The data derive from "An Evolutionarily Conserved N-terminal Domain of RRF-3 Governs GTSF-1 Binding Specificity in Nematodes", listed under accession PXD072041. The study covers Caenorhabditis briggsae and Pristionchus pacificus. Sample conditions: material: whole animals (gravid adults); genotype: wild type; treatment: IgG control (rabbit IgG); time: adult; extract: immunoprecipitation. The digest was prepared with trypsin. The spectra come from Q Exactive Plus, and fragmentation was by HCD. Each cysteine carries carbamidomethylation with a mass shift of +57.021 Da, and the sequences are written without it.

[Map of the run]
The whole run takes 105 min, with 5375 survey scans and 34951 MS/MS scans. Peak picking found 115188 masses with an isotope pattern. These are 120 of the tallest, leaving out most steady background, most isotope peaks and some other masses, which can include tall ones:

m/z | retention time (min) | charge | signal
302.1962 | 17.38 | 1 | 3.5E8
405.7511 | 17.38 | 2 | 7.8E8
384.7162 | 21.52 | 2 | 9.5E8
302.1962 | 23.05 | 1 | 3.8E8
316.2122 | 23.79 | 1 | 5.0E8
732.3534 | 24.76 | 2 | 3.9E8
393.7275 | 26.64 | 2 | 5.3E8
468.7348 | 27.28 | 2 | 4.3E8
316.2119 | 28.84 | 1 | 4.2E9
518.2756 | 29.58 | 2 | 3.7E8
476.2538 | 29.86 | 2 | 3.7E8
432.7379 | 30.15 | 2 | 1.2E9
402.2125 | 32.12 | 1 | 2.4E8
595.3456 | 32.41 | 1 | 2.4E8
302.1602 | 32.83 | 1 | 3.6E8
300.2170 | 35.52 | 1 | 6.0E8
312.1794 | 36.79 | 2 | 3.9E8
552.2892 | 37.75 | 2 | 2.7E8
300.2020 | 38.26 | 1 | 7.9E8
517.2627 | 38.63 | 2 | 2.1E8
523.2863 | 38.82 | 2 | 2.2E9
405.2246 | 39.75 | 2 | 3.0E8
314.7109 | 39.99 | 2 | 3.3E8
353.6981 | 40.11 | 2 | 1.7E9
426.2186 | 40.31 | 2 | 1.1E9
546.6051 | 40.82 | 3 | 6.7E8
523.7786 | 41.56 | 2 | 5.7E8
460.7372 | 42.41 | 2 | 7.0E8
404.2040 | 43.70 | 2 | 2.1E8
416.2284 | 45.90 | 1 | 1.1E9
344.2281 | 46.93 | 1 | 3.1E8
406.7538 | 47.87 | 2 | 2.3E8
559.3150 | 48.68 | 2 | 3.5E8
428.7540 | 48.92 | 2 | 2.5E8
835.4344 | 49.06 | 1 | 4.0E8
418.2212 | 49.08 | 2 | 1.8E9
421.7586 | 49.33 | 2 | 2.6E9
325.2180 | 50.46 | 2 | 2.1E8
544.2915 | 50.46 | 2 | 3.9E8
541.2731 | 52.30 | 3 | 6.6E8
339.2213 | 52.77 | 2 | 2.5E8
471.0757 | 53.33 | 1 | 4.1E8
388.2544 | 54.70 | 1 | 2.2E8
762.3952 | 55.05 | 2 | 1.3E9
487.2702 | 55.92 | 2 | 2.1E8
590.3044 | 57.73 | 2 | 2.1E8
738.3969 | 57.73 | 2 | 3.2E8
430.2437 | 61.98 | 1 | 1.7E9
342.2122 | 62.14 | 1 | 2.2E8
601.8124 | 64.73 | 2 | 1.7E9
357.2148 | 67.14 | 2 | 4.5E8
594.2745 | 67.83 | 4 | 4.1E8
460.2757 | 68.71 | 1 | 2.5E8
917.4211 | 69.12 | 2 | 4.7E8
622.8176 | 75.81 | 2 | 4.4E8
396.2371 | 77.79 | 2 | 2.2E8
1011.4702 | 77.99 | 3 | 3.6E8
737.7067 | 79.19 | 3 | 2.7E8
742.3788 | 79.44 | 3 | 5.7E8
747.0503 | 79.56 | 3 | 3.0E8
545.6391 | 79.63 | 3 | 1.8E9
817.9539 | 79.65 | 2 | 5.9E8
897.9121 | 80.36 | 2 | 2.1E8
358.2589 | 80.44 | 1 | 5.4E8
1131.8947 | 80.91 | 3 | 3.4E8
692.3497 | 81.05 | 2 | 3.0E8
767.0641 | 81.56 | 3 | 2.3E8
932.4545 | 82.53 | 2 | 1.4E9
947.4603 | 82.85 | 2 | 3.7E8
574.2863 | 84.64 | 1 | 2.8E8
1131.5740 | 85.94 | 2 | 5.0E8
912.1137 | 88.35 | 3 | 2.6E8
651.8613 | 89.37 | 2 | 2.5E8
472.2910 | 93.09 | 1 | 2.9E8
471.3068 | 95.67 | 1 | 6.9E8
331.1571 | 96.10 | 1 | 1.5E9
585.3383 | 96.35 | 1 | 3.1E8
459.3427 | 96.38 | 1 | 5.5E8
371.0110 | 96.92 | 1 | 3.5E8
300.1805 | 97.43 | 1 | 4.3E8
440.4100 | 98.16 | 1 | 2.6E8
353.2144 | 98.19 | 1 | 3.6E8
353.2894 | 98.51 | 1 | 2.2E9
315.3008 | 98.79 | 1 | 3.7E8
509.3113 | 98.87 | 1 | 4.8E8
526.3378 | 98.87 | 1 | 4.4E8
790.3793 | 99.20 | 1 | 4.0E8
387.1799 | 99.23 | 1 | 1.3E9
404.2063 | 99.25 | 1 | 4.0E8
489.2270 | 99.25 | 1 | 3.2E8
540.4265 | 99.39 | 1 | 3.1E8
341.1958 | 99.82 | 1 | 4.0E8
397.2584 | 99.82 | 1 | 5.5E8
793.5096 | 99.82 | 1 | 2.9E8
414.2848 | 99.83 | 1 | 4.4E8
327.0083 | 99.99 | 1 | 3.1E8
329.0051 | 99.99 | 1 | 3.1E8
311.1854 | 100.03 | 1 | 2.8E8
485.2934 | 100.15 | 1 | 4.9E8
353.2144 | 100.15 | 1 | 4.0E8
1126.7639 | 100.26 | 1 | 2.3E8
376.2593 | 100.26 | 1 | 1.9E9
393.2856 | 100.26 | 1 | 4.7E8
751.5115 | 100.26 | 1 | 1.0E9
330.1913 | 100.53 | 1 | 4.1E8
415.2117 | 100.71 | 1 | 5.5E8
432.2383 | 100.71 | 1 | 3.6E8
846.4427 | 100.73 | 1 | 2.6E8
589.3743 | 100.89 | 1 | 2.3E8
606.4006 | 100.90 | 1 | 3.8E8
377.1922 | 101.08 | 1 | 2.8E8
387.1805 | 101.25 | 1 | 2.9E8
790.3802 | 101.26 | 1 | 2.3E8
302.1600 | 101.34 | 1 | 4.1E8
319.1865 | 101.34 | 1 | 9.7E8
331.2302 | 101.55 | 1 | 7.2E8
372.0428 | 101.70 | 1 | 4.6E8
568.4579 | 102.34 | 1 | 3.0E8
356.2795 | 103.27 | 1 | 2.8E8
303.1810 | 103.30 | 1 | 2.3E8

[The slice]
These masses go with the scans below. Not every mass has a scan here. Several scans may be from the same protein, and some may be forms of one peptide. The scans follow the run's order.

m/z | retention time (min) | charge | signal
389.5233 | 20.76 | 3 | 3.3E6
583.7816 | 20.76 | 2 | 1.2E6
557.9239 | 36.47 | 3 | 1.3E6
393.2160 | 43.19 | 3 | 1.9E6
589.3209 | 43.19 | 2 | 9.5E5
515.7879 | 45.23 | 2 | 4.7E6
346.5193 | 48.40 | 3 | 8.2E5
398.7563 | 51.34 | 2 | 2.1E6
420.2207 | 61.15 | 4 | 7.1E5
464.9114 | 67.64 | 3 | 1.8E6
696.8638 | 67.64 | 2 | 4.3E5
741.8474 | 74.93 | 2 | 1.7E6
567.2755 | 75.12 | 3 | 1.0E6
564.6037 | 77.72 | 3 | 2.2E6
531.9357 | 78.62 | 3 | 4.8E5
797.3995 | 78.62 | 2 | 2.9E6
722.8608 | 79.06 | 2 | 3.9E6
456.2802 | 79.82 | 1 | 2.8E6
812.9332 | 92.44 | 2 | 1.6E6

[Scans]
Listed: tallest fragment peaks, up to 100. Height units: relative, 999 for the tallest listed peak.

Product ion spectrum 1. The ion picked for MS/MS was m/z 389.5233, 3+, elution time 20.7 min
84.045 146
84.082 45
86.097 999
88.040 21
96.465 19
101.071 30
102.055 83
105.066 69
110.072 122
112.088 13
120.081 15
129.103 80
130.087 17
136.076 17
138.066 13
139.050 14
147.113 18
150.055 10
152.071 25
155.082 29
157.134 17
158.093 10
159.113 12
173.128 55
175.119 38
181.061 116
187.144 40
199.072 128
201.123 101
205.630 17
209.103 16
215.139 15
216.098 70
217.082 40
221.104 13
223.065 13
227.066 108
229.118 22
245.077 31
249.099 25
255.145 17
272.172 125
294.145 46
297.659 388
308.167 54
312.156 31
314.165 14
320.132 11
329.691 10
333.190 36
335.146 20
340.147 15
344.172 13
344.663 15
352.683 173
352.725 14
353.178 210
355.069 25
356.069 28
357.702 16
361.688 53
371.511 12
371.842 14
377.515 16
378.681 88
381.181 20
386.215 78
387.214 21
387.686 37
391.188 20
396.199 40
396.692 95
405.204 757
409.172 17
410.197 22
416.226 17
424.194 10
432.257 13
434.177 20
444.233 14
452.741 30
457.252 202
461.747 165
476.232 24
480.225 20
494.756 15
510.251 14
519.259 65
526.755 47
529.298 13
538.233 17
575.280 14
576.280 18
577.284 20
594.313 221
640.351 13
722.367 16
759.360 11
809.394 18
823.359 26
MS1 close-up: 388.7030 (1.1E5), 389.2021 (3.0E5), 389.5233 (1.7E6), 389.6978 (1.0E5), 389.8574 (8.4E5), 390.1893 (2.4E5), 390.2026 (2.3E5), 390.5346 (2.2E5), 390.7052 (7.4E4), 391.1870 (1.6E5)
Peptide: EDLSQHANPR
Confidence in the match: 0.99
Source protein: phosphoethanolamine N-methyltransferase (WBGene00106329, A0A454XWE5, Pristionchus pacificus)
Ion assignments:
84.045: E-H2O immonium
86.097: L/I immonium
88.040: D immonium
101.071: Q immonium
102.055: a(1)
110.072: H immonium
112.088: R-NH3 immonium
158.093: y(1)-NH3
173.128: int LS-CO
175.119: y(1)
201.123: int LS
209.103: int HA
216.098: int SQ
217.082: a(2)
227.066: b(2)-H2O
229.118: int DL
245.077: b(2)
255.145: y(2)-NH3
272.172: y(2)
297.659: y(5)++
308.167: y(8)+++
340.147: b(3)-H2O
353.178: y(6)-NH3++
361.688: y(6)++
386.215: y(3)
396.199: y(7)-H2O++
396.692: y(7)-NH3++
405.204: y(7)++
424.194: int SQHA
452.741: y(8)-H2O++
457.252: y(4)
461.747: y(8)++
510.251: y(9)-H2O++
519.259: y(9)++
577.284: y(5)-NH3
594.313: y(5)
722.367: y(6)
809.394: y(7)

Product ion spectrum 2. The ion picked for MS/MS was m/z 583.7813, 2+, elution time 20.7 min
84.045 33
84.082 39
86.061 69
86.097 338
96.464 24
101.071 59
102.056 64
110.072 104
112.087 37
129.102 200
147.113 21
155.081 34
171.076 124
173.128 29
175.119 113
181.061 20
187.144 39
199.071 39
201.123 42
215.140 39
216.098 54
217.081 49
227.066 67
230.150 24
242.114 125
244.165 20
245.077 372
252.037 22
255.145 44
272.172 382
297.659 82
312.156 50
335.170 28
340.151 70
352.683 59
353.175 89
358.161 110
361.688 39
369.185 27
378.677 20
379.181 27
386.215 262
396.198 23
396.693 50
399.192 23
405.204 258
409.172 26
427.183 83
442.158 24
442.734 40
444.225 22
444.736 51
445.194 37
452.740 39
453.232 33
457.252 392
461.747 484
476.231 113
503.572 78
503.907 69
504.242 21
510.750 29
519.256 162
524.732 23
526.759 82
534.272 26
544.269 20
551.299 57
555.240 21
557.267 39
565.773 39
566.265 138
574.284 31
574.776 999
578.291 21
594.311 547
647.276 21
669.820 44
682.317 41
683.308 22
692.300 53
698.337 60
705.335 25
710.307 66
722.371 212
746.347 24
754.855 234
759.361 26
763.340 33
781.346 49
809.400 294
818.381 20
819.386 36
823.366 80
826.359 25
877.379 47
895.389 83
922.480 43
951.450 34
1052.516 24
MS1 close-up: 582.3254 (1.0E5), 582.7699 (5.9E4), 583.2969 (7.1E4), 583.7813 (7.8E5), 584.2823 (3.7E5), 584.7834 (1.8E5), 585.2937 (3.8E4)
The same neutral mass as scan 1, at another charge and at about the same time. The peaks in common include that scan's y(5), y(5)++, y(6), y(6)++, y(7), y(7)++, y(8)++ and y(9)++.
Peptide: EDLSQHANPR
Confidence in the match: 0.99
Source protein: phosphoethanolamine N-methyltransferase (WBGene00106329, A0A454XWE5, Pristionchus pacificus)
Ion assignments:
84.045: E-H2O immonium
86.097: L/I immonium
101.071: Q immonium
102.056: a(1)
110.072: H immonium
112.087: R-NH3 immonium
173.128: int LS-CO
175.119: y(1)
201.123: int LS
216.098: int SQ
217.081: a(2)
227.066: b(2)-H2O
245.077: b(2)
255.145: y(2)-NH3
272.172: y(2)
297.659: y(5)++
340.151: b(3)-H2O
353.175: y(6)-NH3++
358.161: b(3)
361.688: y(6)++
369.185: y(3)-NH3
386.215: y(3)
396.198: y(7)-H2O++
396.693: y(7)-NH3++
405.204: y(7)++
427.183: b(4)-H2O
445.194: b(4)
452.740: y(8)-H2O++
453.232: y(8)-NH3++
457.252: y(4)
461.747: y(8)++
510.750: y(9)-NH3++
519.256: y(9)++
555.240: b(5)-H2O
574.776: precursor-H2O++
594.311: y(5)
682.317: a(6)
692.300: b(6)-H2O
705.335: y(6)-NH3
710.307: b(6)
722.371: y(6)
763.340: b(7)-H2O
781.346: b(7)
809.400: y(7)
877.379: b(8)-H2O
895.389: b(8)
922.480: y(8)

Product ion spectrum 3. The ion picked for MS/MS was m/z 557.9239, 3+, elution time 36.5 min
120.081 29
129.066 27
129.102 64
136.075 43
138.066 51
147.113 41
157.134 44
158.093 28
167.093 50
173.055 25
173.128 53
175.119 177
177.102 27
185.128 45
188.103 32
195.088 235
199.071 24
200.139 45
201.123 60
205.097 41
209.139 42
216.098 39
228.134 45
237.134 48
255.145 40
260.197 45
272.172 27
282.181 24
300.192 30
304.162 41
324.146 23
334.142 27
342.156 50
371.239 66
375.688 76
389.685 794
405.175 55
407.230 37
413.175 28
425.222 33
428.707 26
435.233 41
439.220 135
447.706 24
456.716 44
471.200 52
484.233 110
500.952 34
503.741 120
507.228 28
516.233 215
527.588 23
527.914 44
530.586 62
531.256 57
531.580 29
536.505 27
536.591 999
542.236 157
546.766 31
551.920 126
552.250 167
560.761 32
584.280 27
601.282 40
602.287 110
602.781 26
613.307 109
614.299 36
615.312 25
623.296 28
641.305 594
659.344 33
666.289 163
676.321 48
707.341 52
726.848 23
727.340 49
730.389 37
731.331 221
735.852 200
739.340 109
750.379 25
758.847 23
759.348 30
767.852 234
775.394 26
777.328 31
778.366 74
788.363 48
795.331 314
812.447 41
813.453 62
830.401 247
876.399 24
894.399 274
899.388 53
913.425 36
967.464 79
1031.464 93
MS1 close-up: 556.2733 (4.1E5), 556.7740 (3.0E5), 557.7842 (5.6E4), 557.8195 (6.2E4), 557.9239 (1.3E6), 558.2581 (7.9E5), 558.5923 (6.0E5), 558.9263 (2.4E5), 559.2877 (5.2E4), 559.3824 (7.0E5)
Peptide: HGFEAVHVENM[Oxidation]TER
Confidence in the match: 0.99
Source protein: phosphoethanolamine N-methyltransferase (WBGene00106329, A0A454XWE5, Pristionchus pacificus)
Ion assignments:
120.081: F immonium
158.093: y(1)-NH3
167.093: a(2)
175.119: y(1)
177.102: int GF-CO
195.088: b(2)
205.097: int GF
209.139: int VH-CO
237.134: int VH
304.162: y(2)
324.146: b(3)-H2O
334.142: int GFE
342.156: b(3)
389.685: b(7)++
405.175: int GFEA
439.220: b(8)++
447.706: y(7)++
471.200: b(4)
484.233: y(8)-CH4SO++
503.741: b(9)++
507.228: y(8)-H2O++
516.233: y(8)++
536.591: precursor-CH4SO+++
542.236: b(5)
551.920: precursor-H2O+++
552.250: y(4)
560.761: b(10)++
601.282: y(10)++
602.287: y(5)-CH4SO
613.307: a(6)
623.296: b(6)-H2O
641.305: b(6)
666.289: y(5)
707.341: y(12)-CH4SO++
731.331: y(6)-CH4SO
735.852: y(13)-CH4SO++
739.340: y(12)++
758.847: y(13)-H2O++
759.348: y(13)-H2O++ isotope
767.852: y(13)++
777.328: y(6)-H2O
778.366: b(7)
795.331: y(6)
830.401: y(7)-CH4SO
894.399: y(7)
967.464: y(8)-CH4SO
1031.464: y(8)

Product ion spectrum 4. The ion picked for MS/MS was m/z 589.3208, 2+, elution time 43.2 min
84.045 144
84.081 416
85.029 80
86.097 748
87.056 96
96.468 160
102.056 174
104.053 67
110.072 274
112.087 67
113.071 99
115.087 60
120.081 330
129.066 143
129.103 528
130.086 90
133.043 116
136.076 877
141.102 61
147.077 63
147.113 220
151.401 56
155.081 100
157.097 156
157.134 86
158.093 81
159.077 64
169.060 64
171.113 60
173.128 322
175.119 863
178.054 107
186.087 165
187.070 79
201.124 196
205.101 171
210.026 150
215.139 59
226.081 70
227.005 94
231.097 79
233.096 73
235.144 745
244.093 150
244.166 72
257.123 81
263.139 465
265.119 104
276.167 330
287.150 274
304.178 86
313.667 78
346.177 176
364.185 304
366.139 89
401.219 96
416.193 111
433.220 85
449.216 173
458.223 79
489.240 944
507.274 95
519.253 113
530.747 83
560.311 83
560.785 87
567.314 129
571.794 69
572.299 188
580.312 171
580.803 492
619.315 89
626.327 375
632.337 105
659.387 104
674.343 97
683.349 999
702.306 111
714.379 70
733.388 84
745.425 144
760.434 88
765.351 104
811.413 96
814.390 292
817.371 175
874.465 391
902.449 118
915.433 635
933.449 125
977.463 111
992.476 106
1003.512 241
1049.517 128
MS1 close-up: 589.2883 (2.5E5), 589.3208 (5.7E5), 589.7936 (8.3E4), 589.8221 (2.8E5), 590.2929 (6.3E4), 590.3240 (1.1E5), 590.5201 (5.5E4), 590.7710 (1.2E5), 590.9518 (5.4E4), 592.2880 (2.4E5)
Peptide: FREILTNER
Confidence in the match: 0.99
Source protein: phosphoethanolamine N-methyltransferase (WBGene00106329, A0A454XWE5, Pristionchus pacificus)
Ion assignments:
84.045: E-H2O immonium
86.097: L/I immonium
87.056: N immonium
102.056: E immonium
112.087: R-NH3 immonium
120.081: F immonium
158.093: y(1)-NH3
175.119: y(1)
287.150: b(2)-NH3
304.178: b(2)
416.193: b(3)-NH3
433.220: b(3)
458.223: int LTNE
507.274: y(8)-NH3++
519.253: y(4)
580.312: precursor-H2O++
580.803: precursor-NH3++
632.337: y(5)
659.387: b(5)
745.425: y(6)
760.434: b(6)
1003.512: b(8)

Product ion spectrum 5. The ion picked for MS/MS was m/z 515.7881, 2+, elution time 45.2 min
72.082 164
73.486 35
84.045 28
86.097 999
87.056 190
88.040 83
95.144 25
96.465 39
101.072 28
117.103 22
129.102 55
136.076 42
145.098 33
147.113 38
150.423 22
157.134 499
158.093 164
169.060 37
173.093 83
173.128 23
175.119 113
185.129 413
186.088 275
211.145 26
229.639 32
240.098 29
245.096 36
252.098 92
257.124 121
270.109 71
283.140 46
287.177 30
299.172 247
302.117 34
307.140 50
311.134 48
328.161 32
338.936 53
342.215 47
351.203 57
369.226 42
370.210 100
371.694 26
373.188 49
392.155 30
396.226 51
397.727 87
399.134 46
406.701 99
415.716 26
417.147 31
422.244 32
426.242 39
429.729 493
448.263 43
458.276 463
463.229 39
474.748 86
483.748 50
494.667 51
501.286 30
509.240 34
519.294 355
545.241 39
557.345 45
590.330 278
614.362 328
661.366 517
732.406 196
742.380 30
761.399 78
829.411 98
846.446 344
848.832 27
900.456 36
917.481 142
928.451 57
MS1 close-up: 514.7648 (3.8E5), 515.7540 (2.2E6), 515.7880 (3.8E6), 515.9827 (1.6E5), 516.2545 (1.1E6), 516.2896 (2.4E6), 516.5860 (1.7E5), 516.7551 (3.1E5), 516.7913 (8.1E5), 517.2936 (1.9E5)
Peptide: LANAAAPAGFK
Confidence in the match: 0.99
Source protein: phosphoethanolamine N-methyltransferase (WBGene00106329, A0A454XWE5, Pristionchus pacificus)
Ion assignments:
86.097: L/I immonium
87.056: N immonium
129.102: y(1)-H2O
147.113: y(1)
157.134: a(2)
158.093: int AN-CO
185.129: b(2)
186.088: int AN
257.124: int ANA
299.172: b(3)
328.161: int ANAA
342.215: a(4)
351.203: y(3)
370.210: b(4)
373.188: int PAGF
422.244: y(4)
519.294: y(5)
590.330: y(6)
661.366: y(7)
732.406: y(8)
846.446: y(9)
900.456: y(10)-NH3
917.481: y(10)

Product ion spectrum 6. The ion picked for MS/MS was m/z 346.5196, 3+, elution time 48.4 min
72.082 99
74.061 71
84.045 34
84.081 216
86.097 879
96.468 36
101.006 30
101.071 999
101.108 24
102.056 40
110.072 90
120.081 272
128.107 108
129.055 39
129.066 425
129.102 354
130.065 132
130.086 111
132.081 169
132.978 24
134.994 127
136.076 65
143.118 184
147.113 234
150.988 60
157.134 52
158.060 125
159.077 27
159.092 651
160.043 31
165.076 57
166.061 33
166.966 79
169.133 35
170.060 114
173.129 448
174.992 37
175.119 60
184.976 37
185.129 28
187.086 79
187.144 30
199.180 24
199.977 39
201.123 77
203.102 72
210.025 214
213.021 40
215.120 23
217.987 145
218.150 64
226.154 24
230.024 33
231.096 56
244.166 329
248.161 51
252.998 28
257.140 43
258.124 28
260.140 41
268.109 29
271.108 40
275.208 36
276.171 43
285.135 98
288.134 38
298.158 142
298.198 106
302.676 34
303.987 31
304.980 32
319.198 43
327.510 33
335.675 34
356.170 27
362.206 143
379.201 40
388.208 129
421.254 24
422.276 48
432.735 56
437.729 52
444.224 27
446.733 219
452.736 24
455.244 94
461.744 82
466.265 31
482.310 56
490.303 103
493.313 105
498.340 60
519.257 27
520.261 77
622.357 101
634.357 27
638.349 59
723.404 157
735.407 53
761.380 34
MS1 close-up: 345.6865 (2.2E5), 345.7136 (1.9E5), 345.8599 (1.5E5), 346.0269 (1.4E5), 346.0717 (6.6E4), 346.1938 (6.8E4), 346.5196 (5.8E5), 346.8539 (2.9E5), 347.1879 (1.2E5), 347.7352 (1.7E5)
Peptide: GAWTEAFKK
Confidence in the match: 0.98
Source protein: phosphoethanolamine N-methyltransferase (WBGene00106329, A0A454XWE5, Pristionchus pacificus)
Ion assignments:
74.061: y(1)++
84.045: E-H2O immonium
84.081: K-NH3 immonium
101.071: a(2)
101.108: K immonium
102.056: E immonium
120.081: F immonium
129.066: b(2)
129.102: y(1)-H2O
130.086: y(1)-NH3
147.113: y(1)
159.092: W immonium
275.208: y(2)
302.676: y(5)-H2O++
327.510: y(8)+++
362.206: y(6)++
422.276: y(3)
446.733: y(7)-NH3++
455.244: y(7)++
493.313: y(4)
622.357: y(5)
723.404: y(6)

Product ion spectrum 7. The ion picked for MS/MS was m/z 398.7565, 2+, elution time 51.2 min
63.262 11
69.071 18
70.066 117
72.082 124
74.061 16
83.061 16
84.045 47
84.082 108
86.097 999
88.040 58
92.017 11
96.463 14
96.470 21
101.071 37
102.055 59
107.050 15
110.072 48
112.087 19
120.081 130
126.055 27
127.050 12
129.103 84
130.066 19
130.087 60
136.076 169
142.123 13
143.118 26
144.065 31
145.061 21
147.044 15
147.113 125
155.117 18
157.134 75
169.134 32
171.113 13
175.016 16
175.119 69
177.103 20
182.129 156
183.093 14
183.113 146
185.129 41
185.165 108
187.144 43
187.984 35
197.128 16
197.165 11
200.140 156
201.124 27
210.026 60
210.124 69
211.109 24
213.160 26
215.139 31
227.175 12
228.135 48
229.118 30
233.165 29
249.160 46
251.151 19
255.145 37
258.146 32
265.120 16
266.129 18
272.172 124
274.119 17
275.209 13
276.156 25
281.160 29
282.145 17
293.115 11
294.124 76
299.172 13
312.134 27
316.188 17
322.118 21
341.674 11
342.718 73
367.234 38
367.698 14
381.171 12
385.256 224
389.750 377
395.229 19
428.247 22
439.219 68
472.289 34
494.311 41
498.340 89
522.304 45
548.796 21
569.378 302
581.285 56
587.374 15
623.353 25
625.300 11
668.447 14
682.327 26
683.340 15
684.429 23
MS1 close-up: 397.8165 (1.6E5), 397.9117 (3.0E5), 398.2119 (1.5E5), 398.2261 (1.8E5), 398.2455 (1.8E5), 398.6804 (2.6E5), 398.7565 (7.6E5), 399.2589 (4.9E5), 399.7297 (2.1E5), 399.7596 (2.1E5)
Peptide: QVAILPR
Confidence in the match: 0.99
Source protein: phosphoethanolamine N-methyltransferase (WBGene00106329, A0A454XWE5, Pristionchus pacificus)
Ion assignments:
70.066: P immonium
72.082: V immonium
84.045: Q-NH3 immonium
86.097: L/I immonium
101.071: a(1)
112.087: R-NH3 immonium
143.118: int VA-CO
157.134: int AI-CO
171.113: int VA
175.119: y(1)
185.129: int AI
200.140: a(2)
210.124: b(2)-H2O
211.109: b(2)-NH3
227.175: int IL
228.135: b(2)
255.145: y(2)-NH3
272.172: y(2)
281.160: b(3)-H2O
282.145: b(3)-NH3
299.172: b(3)
385.256: y(3)
389.750: precursor-H2O++
395.229: b(4)-NH3
498.340: y(4)
569.378: y(5)
668.447: y(6)

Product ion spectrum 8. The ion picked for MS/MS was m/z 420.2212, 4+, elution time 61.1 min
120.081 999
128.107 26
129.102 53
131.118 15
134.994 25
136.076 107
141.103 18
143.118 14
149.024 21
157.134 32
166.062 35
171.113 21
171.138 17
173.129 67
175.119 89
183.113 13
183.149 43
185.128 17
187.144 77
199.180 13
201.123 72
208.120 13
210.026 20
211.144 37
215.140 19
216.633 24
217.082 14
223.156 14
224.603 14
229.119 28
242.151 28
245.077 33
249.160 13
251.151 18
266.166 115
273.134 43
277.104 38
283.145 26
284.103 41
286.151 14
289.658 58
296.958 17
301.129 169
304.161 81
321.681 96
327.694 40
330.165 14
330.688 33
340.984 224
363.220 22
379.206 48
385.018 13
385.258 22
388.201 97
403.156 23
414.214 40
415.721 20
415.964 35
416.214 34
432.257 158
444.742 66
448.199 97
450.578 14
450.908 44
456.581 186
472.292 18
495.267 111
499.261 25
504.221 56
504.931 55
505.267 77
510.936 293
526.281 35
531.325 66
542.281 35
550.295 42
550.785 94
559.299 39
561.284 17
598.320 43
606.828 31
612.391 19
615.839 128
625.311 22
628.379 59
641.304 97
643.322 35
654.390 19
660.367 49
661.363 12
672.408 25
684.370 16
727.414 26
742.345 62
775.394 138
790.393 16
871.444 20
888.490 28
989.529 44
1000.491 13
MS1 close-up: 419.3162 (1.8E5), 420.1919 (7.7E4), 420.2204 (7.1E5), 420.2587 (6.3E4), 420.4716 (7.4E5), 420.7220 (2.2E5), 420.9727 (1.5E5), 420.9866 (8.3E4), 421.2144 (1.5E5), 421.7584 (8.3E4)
Peptide: FYHLQTLDEVKER
Confidence in the match: 0.99
Source protein: phosphoethanolamine N-methyltransferase (WBGene00106329, A0A454XWE5, Pristionchus pacificus)
Ion assignments:
120.081: F immonium
136.076: Y immonium
175.119: y(1)
187.144: int TL-CO
201.123: int LD-CO
208.120: y(3)-NH3++
215.140: int TL
216.633: y(3)++
217.082: int DE-CO
223.156: int HL-CO
224.603: b(3)++
229.119: int LD
242.151: int LQ
245.077: int DE
251.151: int HL
266.166: y(4)++
273.134: int YH-CO
283.145: a(2)
286.151: y(2)-H2O
301.129: int YH
304.161: y(2)
321.681: y(5)-H2O++
330.165: int TLD
330.688: y(5)++
379.206: int HLQ
388.201: y(6)++
414.214: int YHL
415.721: precursor-H2O++++
415.964: precursor-NH3++++
416.214: precursor-NH3++++ isotope
432.257: y(3)
444.742: y(7)++
448.199: b(3)
456.581: y(11)+++
495.267: y(8)++
510.936: y(12)+++
531.325: y(4)
550.295: y(9)-H2O++
550.785: y(9)-NH3++
559.299: y(9)++
561.284: b(4)
606.828: y(10)-H2O++
615.839: y(10)++
660.367: y(5)
684.370: y(11)++
775.394: y(6)
790.393: b(6)
989.529: y(8)
1000.491: b(8)-H2O

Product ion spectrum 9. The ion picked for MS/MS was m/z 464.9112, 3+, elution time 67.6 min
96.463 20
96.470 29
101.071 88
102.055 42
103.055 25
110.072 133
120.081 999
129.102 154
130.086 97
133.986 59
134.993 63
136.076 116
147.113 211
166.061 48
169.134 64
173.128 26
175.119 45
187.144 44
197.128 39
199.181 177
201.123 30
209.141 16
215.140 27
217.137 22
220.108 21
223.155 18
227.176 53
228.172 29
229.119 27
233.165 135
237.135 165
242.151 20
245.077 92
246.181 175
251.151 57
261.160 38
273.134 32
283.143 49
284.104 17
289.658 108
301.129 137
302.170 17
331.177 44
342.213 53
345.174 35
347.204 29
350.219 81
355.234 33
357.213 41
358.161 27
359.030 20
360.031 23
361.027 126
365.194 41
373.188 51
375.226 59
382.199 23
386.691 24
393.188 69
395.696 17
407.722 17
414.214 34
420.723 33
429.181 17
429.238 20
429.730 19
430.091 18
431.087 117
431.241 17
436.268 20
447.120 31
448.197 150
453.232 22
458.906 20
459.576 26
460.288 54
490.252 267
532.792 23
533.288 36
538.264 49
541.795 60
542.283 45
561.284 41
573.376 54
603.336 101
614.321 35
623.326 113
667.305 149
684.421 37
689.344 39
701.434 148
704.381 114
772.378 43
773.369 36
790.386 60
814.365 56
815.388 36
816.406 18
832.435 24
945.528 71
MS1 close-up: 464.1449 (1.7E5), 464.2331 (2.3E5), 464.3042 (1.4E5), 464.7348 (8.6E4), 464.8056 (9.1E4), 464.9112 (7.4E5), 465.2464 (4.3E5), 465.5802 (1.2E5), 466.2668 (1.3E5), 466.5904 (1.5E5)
Relative to scan 8, the neutral mass is about 285.14 Da lighter. Shared peaks include scan 8's b(3), b(4) and b(6). Moved by the same mass, divided by the ion's charge: scan 8's y(3) to 147.113 (y(1) here), y(4) to 246.181 (y(2) here), y(5) to 375.226 (y(3) here), y(6) to 490.252 (y(4) here), y(7)++ to 302.170 (y(5)++ here).
Peptide: FYHLQTLDEVK
Confidence in the match: 0.99
Source protein: phosphoethanolamine N-methyltransferase (WBGene00106329, A0A454XWE5, Pristionchus pacificus)
Ion assignments:
101.071: Q immonium
102.055: E immonium
110.072: H immonium
120.081: F immonium
129.102: y(1)-H2O
130.086: y(1)-NH3
136.076: Y immonium
147.113: y(1)
187.144: int TL-CO
197.128: int TL-H2O
201.123: int LD-CO
215.140: int TL
223.155: int HL-CO
228.172: y(2)-H2O
229.119: int LD
242.151: int LQ
245.077: int DE
246.181: y(2)
251.151: int HL
273.134: int YH-CO
283.143: a(2)
301.129: int YH
302.170: y(5)++
345.174: b(5)++
357.213: y(3)-H2O
358.161: int LDE
375.226: y(3)
386.691: b(6)-H2O++
395.696: b(6)++
407.722: y(7)-H2O++
414.214: int YHL
448.197: b(3)
458.906: precursor-H2O+++
490.252: y(4)
532.792: y(9)-H2O++
533.288: y(9)-NH3++
541.795: y(9)++
561.284: b(4)
603.336: y(5)
614.321: y(10)-H2O++
623.326: y(10)++
689.344: b(5)
704.381: y(6)
772.378: b(6)-H2O
773.369: b(6)-NH3
790.386: b(6)
832.435: y(7)
945.528: y(8)

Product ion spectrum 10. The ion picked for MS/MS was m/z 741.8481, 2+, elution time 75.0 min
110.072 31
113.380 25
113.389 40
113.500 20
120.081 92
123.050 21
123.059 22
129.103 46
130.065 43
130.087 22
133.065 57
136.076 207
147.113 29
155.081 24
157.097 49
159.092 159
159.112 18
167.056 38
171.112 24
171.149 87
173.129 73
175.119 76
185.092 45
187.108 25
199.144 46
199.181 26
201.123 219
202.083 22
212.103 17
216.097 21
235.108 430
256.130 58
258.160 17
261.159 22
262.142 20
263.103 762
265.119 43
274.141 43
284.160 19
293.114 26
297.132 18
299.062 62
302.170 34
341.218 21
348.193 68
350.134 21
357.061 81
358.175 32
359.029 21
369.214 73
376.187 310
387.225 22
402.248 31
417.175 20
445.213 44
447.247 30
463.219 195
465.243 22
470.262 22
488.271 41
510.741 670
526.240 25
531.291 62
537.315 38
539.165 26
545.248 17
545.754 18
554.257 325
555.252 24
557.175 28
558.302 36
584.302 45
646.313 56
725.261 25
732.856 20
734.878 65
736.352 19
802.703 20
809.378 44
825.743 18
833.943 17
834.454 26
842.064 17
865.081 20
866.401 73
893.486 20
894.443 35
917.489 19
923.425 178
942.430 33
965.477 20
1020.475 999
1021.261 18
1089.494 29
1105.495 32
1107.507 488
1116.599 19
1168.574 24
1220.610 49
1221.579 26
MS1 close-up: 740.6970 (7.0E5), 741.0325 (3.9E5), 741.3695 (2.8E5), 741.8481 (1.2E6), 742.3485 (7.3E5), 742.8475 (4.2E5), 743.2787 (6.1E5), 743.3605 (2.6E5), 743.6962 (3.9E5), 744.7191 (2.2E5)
Peptide: DFISPGGYDENIR
Confidence in the match: 0.99
Source protein: phosphoethanolamine N-methyltransferase (WBGene00106329, A0A454XWE5, Pristionchus pacificus)
Ion assignments:
120.081: F immonium
136.076: Y immonium
155.081: int PG
157.097: int SP-CO
173.129: int IS-CO
175.119: y(1)
185.092: int SP
201.123: int IS
212.103: int PGG
235.108: a(2)
261.159: int FI
263.103: b(2)
348.193: a(3)
358.175: b(3)-H2O
376.187: b(3)
402.248: y(3)
445.213: b(4)-H2O
463.219: b(4)
510.741: y(9)++
531.291: y(4)
545.248: y(10)-H2O++
545.754: y(10)-H2O++ isotope
554.257: y(10)++
646.313: y(5)
809.378: y(6)
866.401: y(7)
923.425: y(8)
1020.475: y(9)
1089.494: y(10)-H2O
1107.507: y(10)

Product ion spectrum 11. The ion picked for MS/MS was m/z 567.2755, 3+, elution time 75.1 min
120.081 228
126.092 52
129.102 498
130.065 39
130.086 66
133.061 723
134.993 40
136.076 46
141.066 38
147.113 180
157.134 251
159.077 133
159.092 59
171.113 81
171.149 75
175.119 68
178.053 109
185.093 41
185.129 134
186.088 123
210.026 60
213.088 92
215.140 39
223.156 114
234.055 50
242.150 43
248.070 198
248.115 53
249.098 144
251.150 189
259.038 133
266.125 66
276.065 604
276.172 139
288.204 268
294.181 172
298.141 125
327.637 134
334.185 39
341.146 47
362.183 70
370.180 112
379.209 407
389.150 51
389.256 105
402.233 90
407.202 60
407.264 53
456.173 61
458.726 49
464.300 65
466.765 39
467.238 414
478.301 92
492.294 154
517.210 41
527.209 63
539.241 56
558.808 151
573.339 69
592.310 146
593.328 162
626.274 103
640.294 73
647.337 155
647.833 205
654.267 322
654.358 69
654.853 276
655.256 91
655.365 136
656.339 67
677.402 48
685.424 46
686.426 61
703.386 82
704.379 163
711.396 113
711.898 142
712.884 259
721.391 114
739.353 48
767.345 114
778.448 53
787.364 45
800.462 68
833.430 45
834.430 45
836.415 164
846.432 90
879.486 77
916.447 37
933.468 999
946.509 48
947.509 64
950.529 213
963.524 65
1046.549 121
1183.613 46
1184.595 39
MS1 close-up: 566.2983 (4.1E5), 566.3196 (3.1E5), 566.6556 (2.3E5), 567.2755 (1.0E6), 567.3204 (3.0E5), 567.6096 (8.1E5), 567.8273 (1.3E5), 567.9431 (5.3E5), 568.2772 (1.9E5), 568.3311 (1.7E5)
Peptide: DCIQHIPDQDALFK
Confidence in the match: 0.99
Source protein: phosphoethanolamine N-methyltransferase (WBGene00106329, A0A454XWE5, Pristionchus pacificus)
Ion assignments:
120.081: F immonium
129.102: y(1)-H2O
130.086: y(1)-NH3
147.113: y(1)
157.134: int AL-CO
185.093: int PD-CO
185.129: int AL
213.088: int PD
223.156: int HI-CO
242.150: int IQ
248.070: a(2)
251.150: int HI
266.125: int QH
276.065: b(2)
276.172: y(2)-H2O
294.181: y(2)
327.637: b(5)++
341.146: int PDQ
379.209: int IQH
389.150: b(3)
389.256: y(3)-H2O
407.264: y(3)
456.173: int PDQD
458.726: y(8)-NH3++
467.238: y(8)++
478.301: y(4)
492.294: int IQHI
517.210: b(4)
527.209: int PDQDA
539.241: int CIQH
592.310: y(10)++
593.328: y(5)
626.274: a(5)
640.294: int PDQDAL
647.337: y(11)-H2O++
647.833: y(11)-H2O++ isotope
654.267: b(5)
656.339: y(11)++
712.884: y(12)++
721.391: y(6)
739.353: a(6)
767.345: b(6)
836.415: y(7)
916.447: y(8)-NH3
933.468: y(8)
1046.549: y(9)
1183.613: y(10)

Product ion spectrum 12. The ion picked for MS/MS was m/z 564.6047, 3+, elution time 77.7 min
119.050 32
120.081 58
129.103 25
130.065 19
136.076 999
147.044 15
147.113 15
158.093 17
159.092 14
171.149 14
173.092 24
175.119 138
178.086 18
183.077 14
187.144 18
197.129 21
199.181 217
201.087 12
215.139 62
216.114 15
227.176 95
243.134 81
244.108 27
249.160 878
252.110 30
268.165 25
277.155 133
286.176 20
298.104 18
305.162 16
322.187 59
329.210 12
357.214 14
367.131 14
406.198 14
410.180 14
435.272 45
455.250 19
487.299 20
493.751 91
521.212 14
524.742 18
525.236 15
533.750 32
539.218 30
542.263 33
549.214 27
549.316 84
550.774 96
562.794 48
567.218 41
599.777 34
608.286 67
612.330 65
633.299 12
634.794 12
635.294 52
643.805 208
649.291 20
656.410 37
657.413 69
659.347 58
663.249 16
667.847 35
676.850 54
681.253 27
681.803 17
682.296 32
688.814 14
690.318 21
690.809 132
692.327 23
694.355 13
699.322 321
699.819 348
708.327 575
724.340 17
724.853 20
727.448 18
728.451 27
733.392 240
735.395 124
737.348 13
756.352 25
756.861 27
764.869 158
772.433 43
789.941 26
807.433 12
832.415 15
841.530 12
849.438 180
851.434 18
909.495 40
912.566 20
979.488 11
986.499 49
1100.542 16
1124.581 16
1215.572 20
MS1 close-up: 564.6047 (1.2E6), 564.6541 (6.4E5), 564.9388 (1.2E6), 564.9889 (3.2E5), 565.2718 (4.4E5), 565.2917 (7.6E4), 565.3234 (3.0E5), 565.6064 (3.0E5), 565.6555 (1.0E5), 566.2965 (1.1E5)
Peptide: YIEADNHNWNLFR
Confidence in the match: 0.99
Source protein: phosphoethanolamine N-methyltransferase (WBGene00106329, A0A454XWE5, Pristionchus pacificus)
Ion assignments:
120.081: F immonium
136.076: Y immonium
158.093: y(1)-NH3
159.092: W immonium
173.092: int EA-CO
175.119: y(1)
183.077: int EA-H2O
201.087: int EA
215.139: int IE-CO
243.134: int IE
249.160: a(2)
252.110: int NH
277.155: b(2)
305.162: y(2)-NH3
322.187: y(2)
406.198: b(3)
435.272: y(3)
493.751: y(7)++
542.263: y(8)-NH3++
549.316: y(4)
550.774: y(8)++
599.777: y(9)-NH3++
608.286: y(9)++
635.294: y(10)-NH3++
643.805: y(10)++
699.322: y(11)-H2O++
699.819: y(11)-NH3++
708.327: y(11)++
735.395: y(5)
756.352: y(12)-NH3++
764.869: y(12)++
832.415: y(6)-NH3
849.438: y(6)
986.499: y(7)
1100.542: y(8)
1215.572: y(9)
Looks chimeric with: LILEVSQHLGDNVVR [z=3] - b(2) 227.176, y(4) 487.299, y(6) 659.347, y(7) 772.433, y(8) 909.495, y(10) 1124.581

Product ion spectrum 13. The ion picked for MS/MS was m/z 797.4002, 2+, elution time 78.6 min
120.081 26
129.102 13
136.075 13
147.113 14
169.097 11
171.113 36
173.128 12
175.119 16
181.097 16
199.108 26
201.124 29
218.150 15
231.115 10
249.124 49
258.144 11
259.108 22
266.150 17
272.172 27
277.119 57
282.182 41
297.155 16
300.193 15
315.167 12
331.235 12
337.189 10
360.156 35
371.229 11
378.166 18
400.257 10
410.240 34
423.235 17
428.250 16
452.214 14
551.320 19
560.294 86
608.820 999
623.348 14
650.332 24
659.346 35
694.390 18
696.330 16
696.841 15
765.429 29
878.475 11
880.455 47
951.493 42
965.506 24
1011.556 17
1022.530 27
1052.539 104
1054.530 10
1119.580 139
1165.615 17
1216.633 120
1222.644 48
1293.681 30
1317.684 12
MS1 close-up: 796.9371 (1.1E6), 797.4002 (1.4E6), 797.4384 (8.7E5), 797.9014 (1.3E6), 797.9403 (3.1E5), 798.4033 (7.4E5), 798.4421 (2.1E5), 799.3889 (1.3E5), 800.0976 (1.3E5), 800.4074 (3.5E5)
Peptide: EFTPPAADAATVTFR
Confidence in the match: 0.99
Source protein: phosphoethanolamine N-methyltransferase (WBGene00106329, A0A454XWE5, Pristionchus pacificus)
Ion assignments:
120.081: F immonium
169.097: int PA
171.113: int TP-CO
173.128: int TV-CO
175.119: y(1)
181.097: int TP-H2O
199.108: int TP
201.124: int TV
249.124: a(2)
259.108: b(2)-H2O
266.150: int PPA
277.119: b(2)
337.189: int PPAA
360.156: b(3)-H2O
378.166: b(3)
423.235: y(3)
452.214: int PPAAD
560.294: y(11)++
608.820: y(12)++
623.348: y(5)
659.346: y(13)++
694.390: y(6)
696.330: b(7)-H2O
765.429: y(7)
880.455: y(8)
951.493: y(9)
1022.530: y(10)
1119.580: y(11)
1216.633: y(12)
1317.684: y(13)

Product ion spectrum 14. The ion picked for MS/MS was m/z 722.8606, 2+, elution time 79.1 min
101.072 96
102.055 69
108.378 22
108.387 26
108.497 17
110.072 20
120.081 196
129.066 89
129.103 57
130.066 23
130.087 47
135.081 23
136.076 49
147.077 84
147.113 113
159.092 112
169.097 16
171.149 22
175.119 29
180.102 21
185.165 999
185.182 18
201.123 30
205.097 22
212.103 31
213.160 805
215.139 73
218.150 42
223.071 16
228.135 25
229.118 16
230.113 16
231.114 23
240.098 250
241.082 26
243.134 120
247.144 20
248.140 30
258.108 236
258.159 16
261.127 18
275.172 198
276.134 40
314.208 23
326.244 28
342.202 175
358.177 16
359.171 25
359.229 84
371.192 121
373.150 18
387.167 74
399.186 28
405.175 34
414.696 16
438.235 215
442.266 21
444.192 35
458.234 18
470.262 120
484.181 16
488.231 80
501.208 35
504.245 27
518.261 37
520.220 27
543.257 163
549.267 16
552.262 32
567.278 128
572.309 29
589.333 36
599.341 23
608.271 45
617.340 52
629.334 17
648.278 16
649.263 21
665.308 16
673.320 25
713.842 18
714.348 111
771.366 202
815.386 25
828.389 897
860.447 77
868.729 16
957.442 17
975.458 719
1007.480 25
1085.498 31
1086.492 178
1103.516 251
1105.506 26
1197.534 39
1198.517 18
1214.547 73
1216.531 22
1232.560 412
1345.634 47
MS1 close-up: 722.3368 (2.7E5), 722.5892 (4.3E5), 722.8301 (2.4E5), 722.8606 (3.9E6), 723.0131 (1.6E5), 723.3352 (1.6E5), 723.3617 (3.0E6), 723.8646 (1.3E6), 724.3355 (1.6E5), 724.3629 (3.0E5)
Peptide: VLEQFGGFEYGAK
Confidence in the match: 0.99
Source protein: phosphoethanolamine N-methyltransferase (WBGene00106329, A0A454XWE5, Pristionchus pacificus)
Ion assignments:
101.072: Q immonium
102.055: E immonium
120.081: F immonium
129.066: int GA
129.103: y(1)-H2O
130.087: y(1)-NH3
136.076: Y immonium
147.113: y(1)
185.165: a(2)
201.123: y(2)-NH3
205.097: int FG
213.160: b(2)
215.139: int LE-CO
218.150: y(2)
230.113: int EQ-CO
240.098: int EQ-H2O
243.134: int LE
248.140: int QF-CO
258.108: int EQ
275.172: y(3)
276.134: int QF
314.208: a(3)
342.202: b(3)
371.192: int LEQ
387.167: int EQF-H2O
405.175: int EQF
414.696: y(8)++
438.235: y(4)
442.266: a(4)
470.262: b(4)
488.231: y(9)++
518.261: int LEQF
543.257: y(10)-H2O++
549.267: y(5)-H2O
552.262: y(10)++
567.278: y(5)
608.271: y(11)-NH3++
673.320: y(12)++
714.348: y(6)
771.366: y(7)
828.389: y(8)
957.442: y(9)-H2O
975.458: y(9)
1007.480: b(9)
1085.498: y(10)-H2O
1086.492: y(10)-NH3
1103.516: y(10)
1214.547: y(11)-H2O
1232.560: y(11)
1345.634: y(12)

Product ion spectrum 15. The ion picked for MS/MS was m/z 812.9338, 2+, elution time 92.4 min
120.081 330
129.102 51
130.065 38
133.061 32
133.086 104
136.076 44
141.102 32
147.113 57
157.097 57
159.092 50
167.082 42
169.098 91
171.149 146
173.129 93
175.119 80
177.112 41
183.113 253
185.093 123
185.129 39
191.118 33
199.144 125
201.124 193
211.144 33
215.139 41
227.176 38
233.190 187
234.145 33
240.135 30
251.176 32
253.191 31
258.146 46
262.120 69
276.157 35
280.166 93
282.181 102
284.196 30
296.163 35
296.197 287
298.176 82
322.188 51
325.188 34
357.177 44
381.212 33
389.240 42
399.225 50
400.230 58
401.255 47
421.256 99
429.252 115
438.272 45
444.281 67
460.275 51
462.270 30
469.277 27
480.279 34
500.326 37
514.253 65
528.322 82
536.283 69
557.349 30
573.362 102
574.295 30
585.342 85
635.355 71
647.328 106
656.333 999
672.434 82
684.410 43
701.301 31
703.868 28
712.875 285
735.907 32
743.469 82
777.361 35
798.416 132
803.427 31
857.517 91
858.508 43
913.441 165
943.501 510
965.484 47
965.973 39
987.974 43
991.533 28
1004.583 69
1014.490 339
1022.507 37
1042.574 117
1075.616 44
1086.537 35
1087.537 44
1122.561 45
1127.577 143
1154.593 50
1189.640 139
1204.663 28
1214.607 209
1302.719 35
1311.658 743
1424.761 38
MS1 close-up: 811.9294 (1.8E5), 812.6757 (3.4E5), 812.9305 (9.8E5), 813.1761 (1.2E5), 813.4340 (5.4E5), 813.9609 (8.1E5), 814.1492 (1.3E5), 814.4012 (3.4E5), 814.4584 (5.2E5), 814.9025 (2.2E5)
Peptide: VTLPSLTDYVDVFR
Confidence in the match: 0.99
Source protein: phosphoethanolamine N-methyltransferase (WBGene00106329, A0A454XWE5, Pristionchus pacificus)
Ion assignments:
120.081: F immonium
136.076: Y immonium
157.097: int PS-CO
167.082: int PS-H2O
173.129: a(2)
175.119: y(1)
183.113: b(2)-H2O
185.093: int PS
201.124: b(2)
211.144: int LP
215.139: int TL
280.166: int LPS-H2O
296.197: b(3)-H2O
298.176: int LPS
322.188: y(2)
399.225: int TLPS
421.256: y(3)
480.279: b(5)-H2O
514.253: int PSLTD
536.283: y(4)
635.355: y(5)
647.328: y(11)-H2O++
656.333: y(11)++
703.868: y(12)-H2O++
712.875: y(12)++
798.416: y(6)
913.441: y(7)
1014.490: y(8)
1127.577: y(9)
1214.607: y(10)
1311.658: y(11)

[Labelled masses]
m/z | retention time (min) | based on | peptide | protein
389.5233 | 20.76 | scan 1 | EDLSQHANPR | phosphoethanolamine N-methyltransferase (A0A454XWE5)
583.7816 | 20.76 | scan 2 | EDLSQHANPR | phosphoethanolamine N-methyltransferase (A0A454XWE5)
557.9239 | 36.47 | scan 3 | HGFEAVHVENM[Oxidation]TER | phosphoethanolamine N-methyltransferase (A0A454XWE5)
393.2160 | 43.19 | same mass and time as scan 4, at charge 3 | FREILTNER | phosphoethanolamine N-methyltransferase (A0A454XWE5)
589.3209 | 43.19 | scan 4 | FREILTNER | phosphoethanolamine N-methyltransferase (A0A454XWE5)
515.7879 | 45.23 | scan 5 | LANAAAPAGFK | phosphoethanolamine N-methyltransferase (A0A454XWE5)
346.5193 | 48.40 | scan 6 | GAWTEAFKK | phosphoethanolamine N-methyltransferase (A0A454XWE5)
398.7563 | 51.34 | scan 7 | QVAILPR | phosphoethanolamine N-methyltransferase (A0A454XWE5)
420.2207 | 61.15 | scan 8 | FYHLQTLDEVKER | phosphoethanolamine N-methyltransferase (A0A454XWE5)
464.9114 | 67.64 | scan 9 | FYHLQTLDEVK | phosphoethanolamine N-methyltransferase (A0A454XWE5)
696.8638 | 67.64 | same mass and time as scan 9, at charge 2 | FYHLQTLDEVK | phosphoethanolamine N-methyltransferase (A0A454XWE5)
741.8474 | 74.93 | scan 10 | DFISPGGYDENIR | phosphoethanolamine N-methyltransferase (A0A454XWE5)
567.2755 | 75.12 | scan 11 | DCIQHIPDQDALFK | phosphoethanolamine N-methyltransferase (A0A454XWE5)
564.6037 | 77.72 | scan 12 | YIEADNHNWNLFR | phosphoethanolamine N-methyltransferase (A0A454XWE5)
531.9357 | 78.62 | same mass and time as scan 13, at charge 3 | EFTPPAADAATVTFR | phosphoethanolamine N-methyltransferase (A0A454XWE5)
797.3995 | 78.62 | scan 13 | EFTPPAADAATVTFR | phosphoethanolamine N-methyltransferase (A0A454XWE5)
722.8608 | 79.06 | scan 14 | VLEQFGGFEYGAK | phosphoethanolamine N-methyltransferase (A0A454XWE5)
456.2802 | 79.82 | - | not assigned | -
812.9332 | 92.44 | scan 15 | VTLPSLTDYVDVFR | phosphoethanolamine N-methyltransferase (A0A454XWE5)

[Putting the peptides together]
- Scans 1, 2, 3, 4, 5, 6, 7, 8, 9, 10, 11, 12, 13, 14 and 15: 14 peptides of phosphoethanolamine N-methyltransferase (WBGene00106329, A0A454XWE5, Pristionchus pacificus). These scans cover residues 11-28, 101-124, 163-177, 200-225, 297-310, 332-340, 346-358, 362-384 and 416-428 of its 434 residues.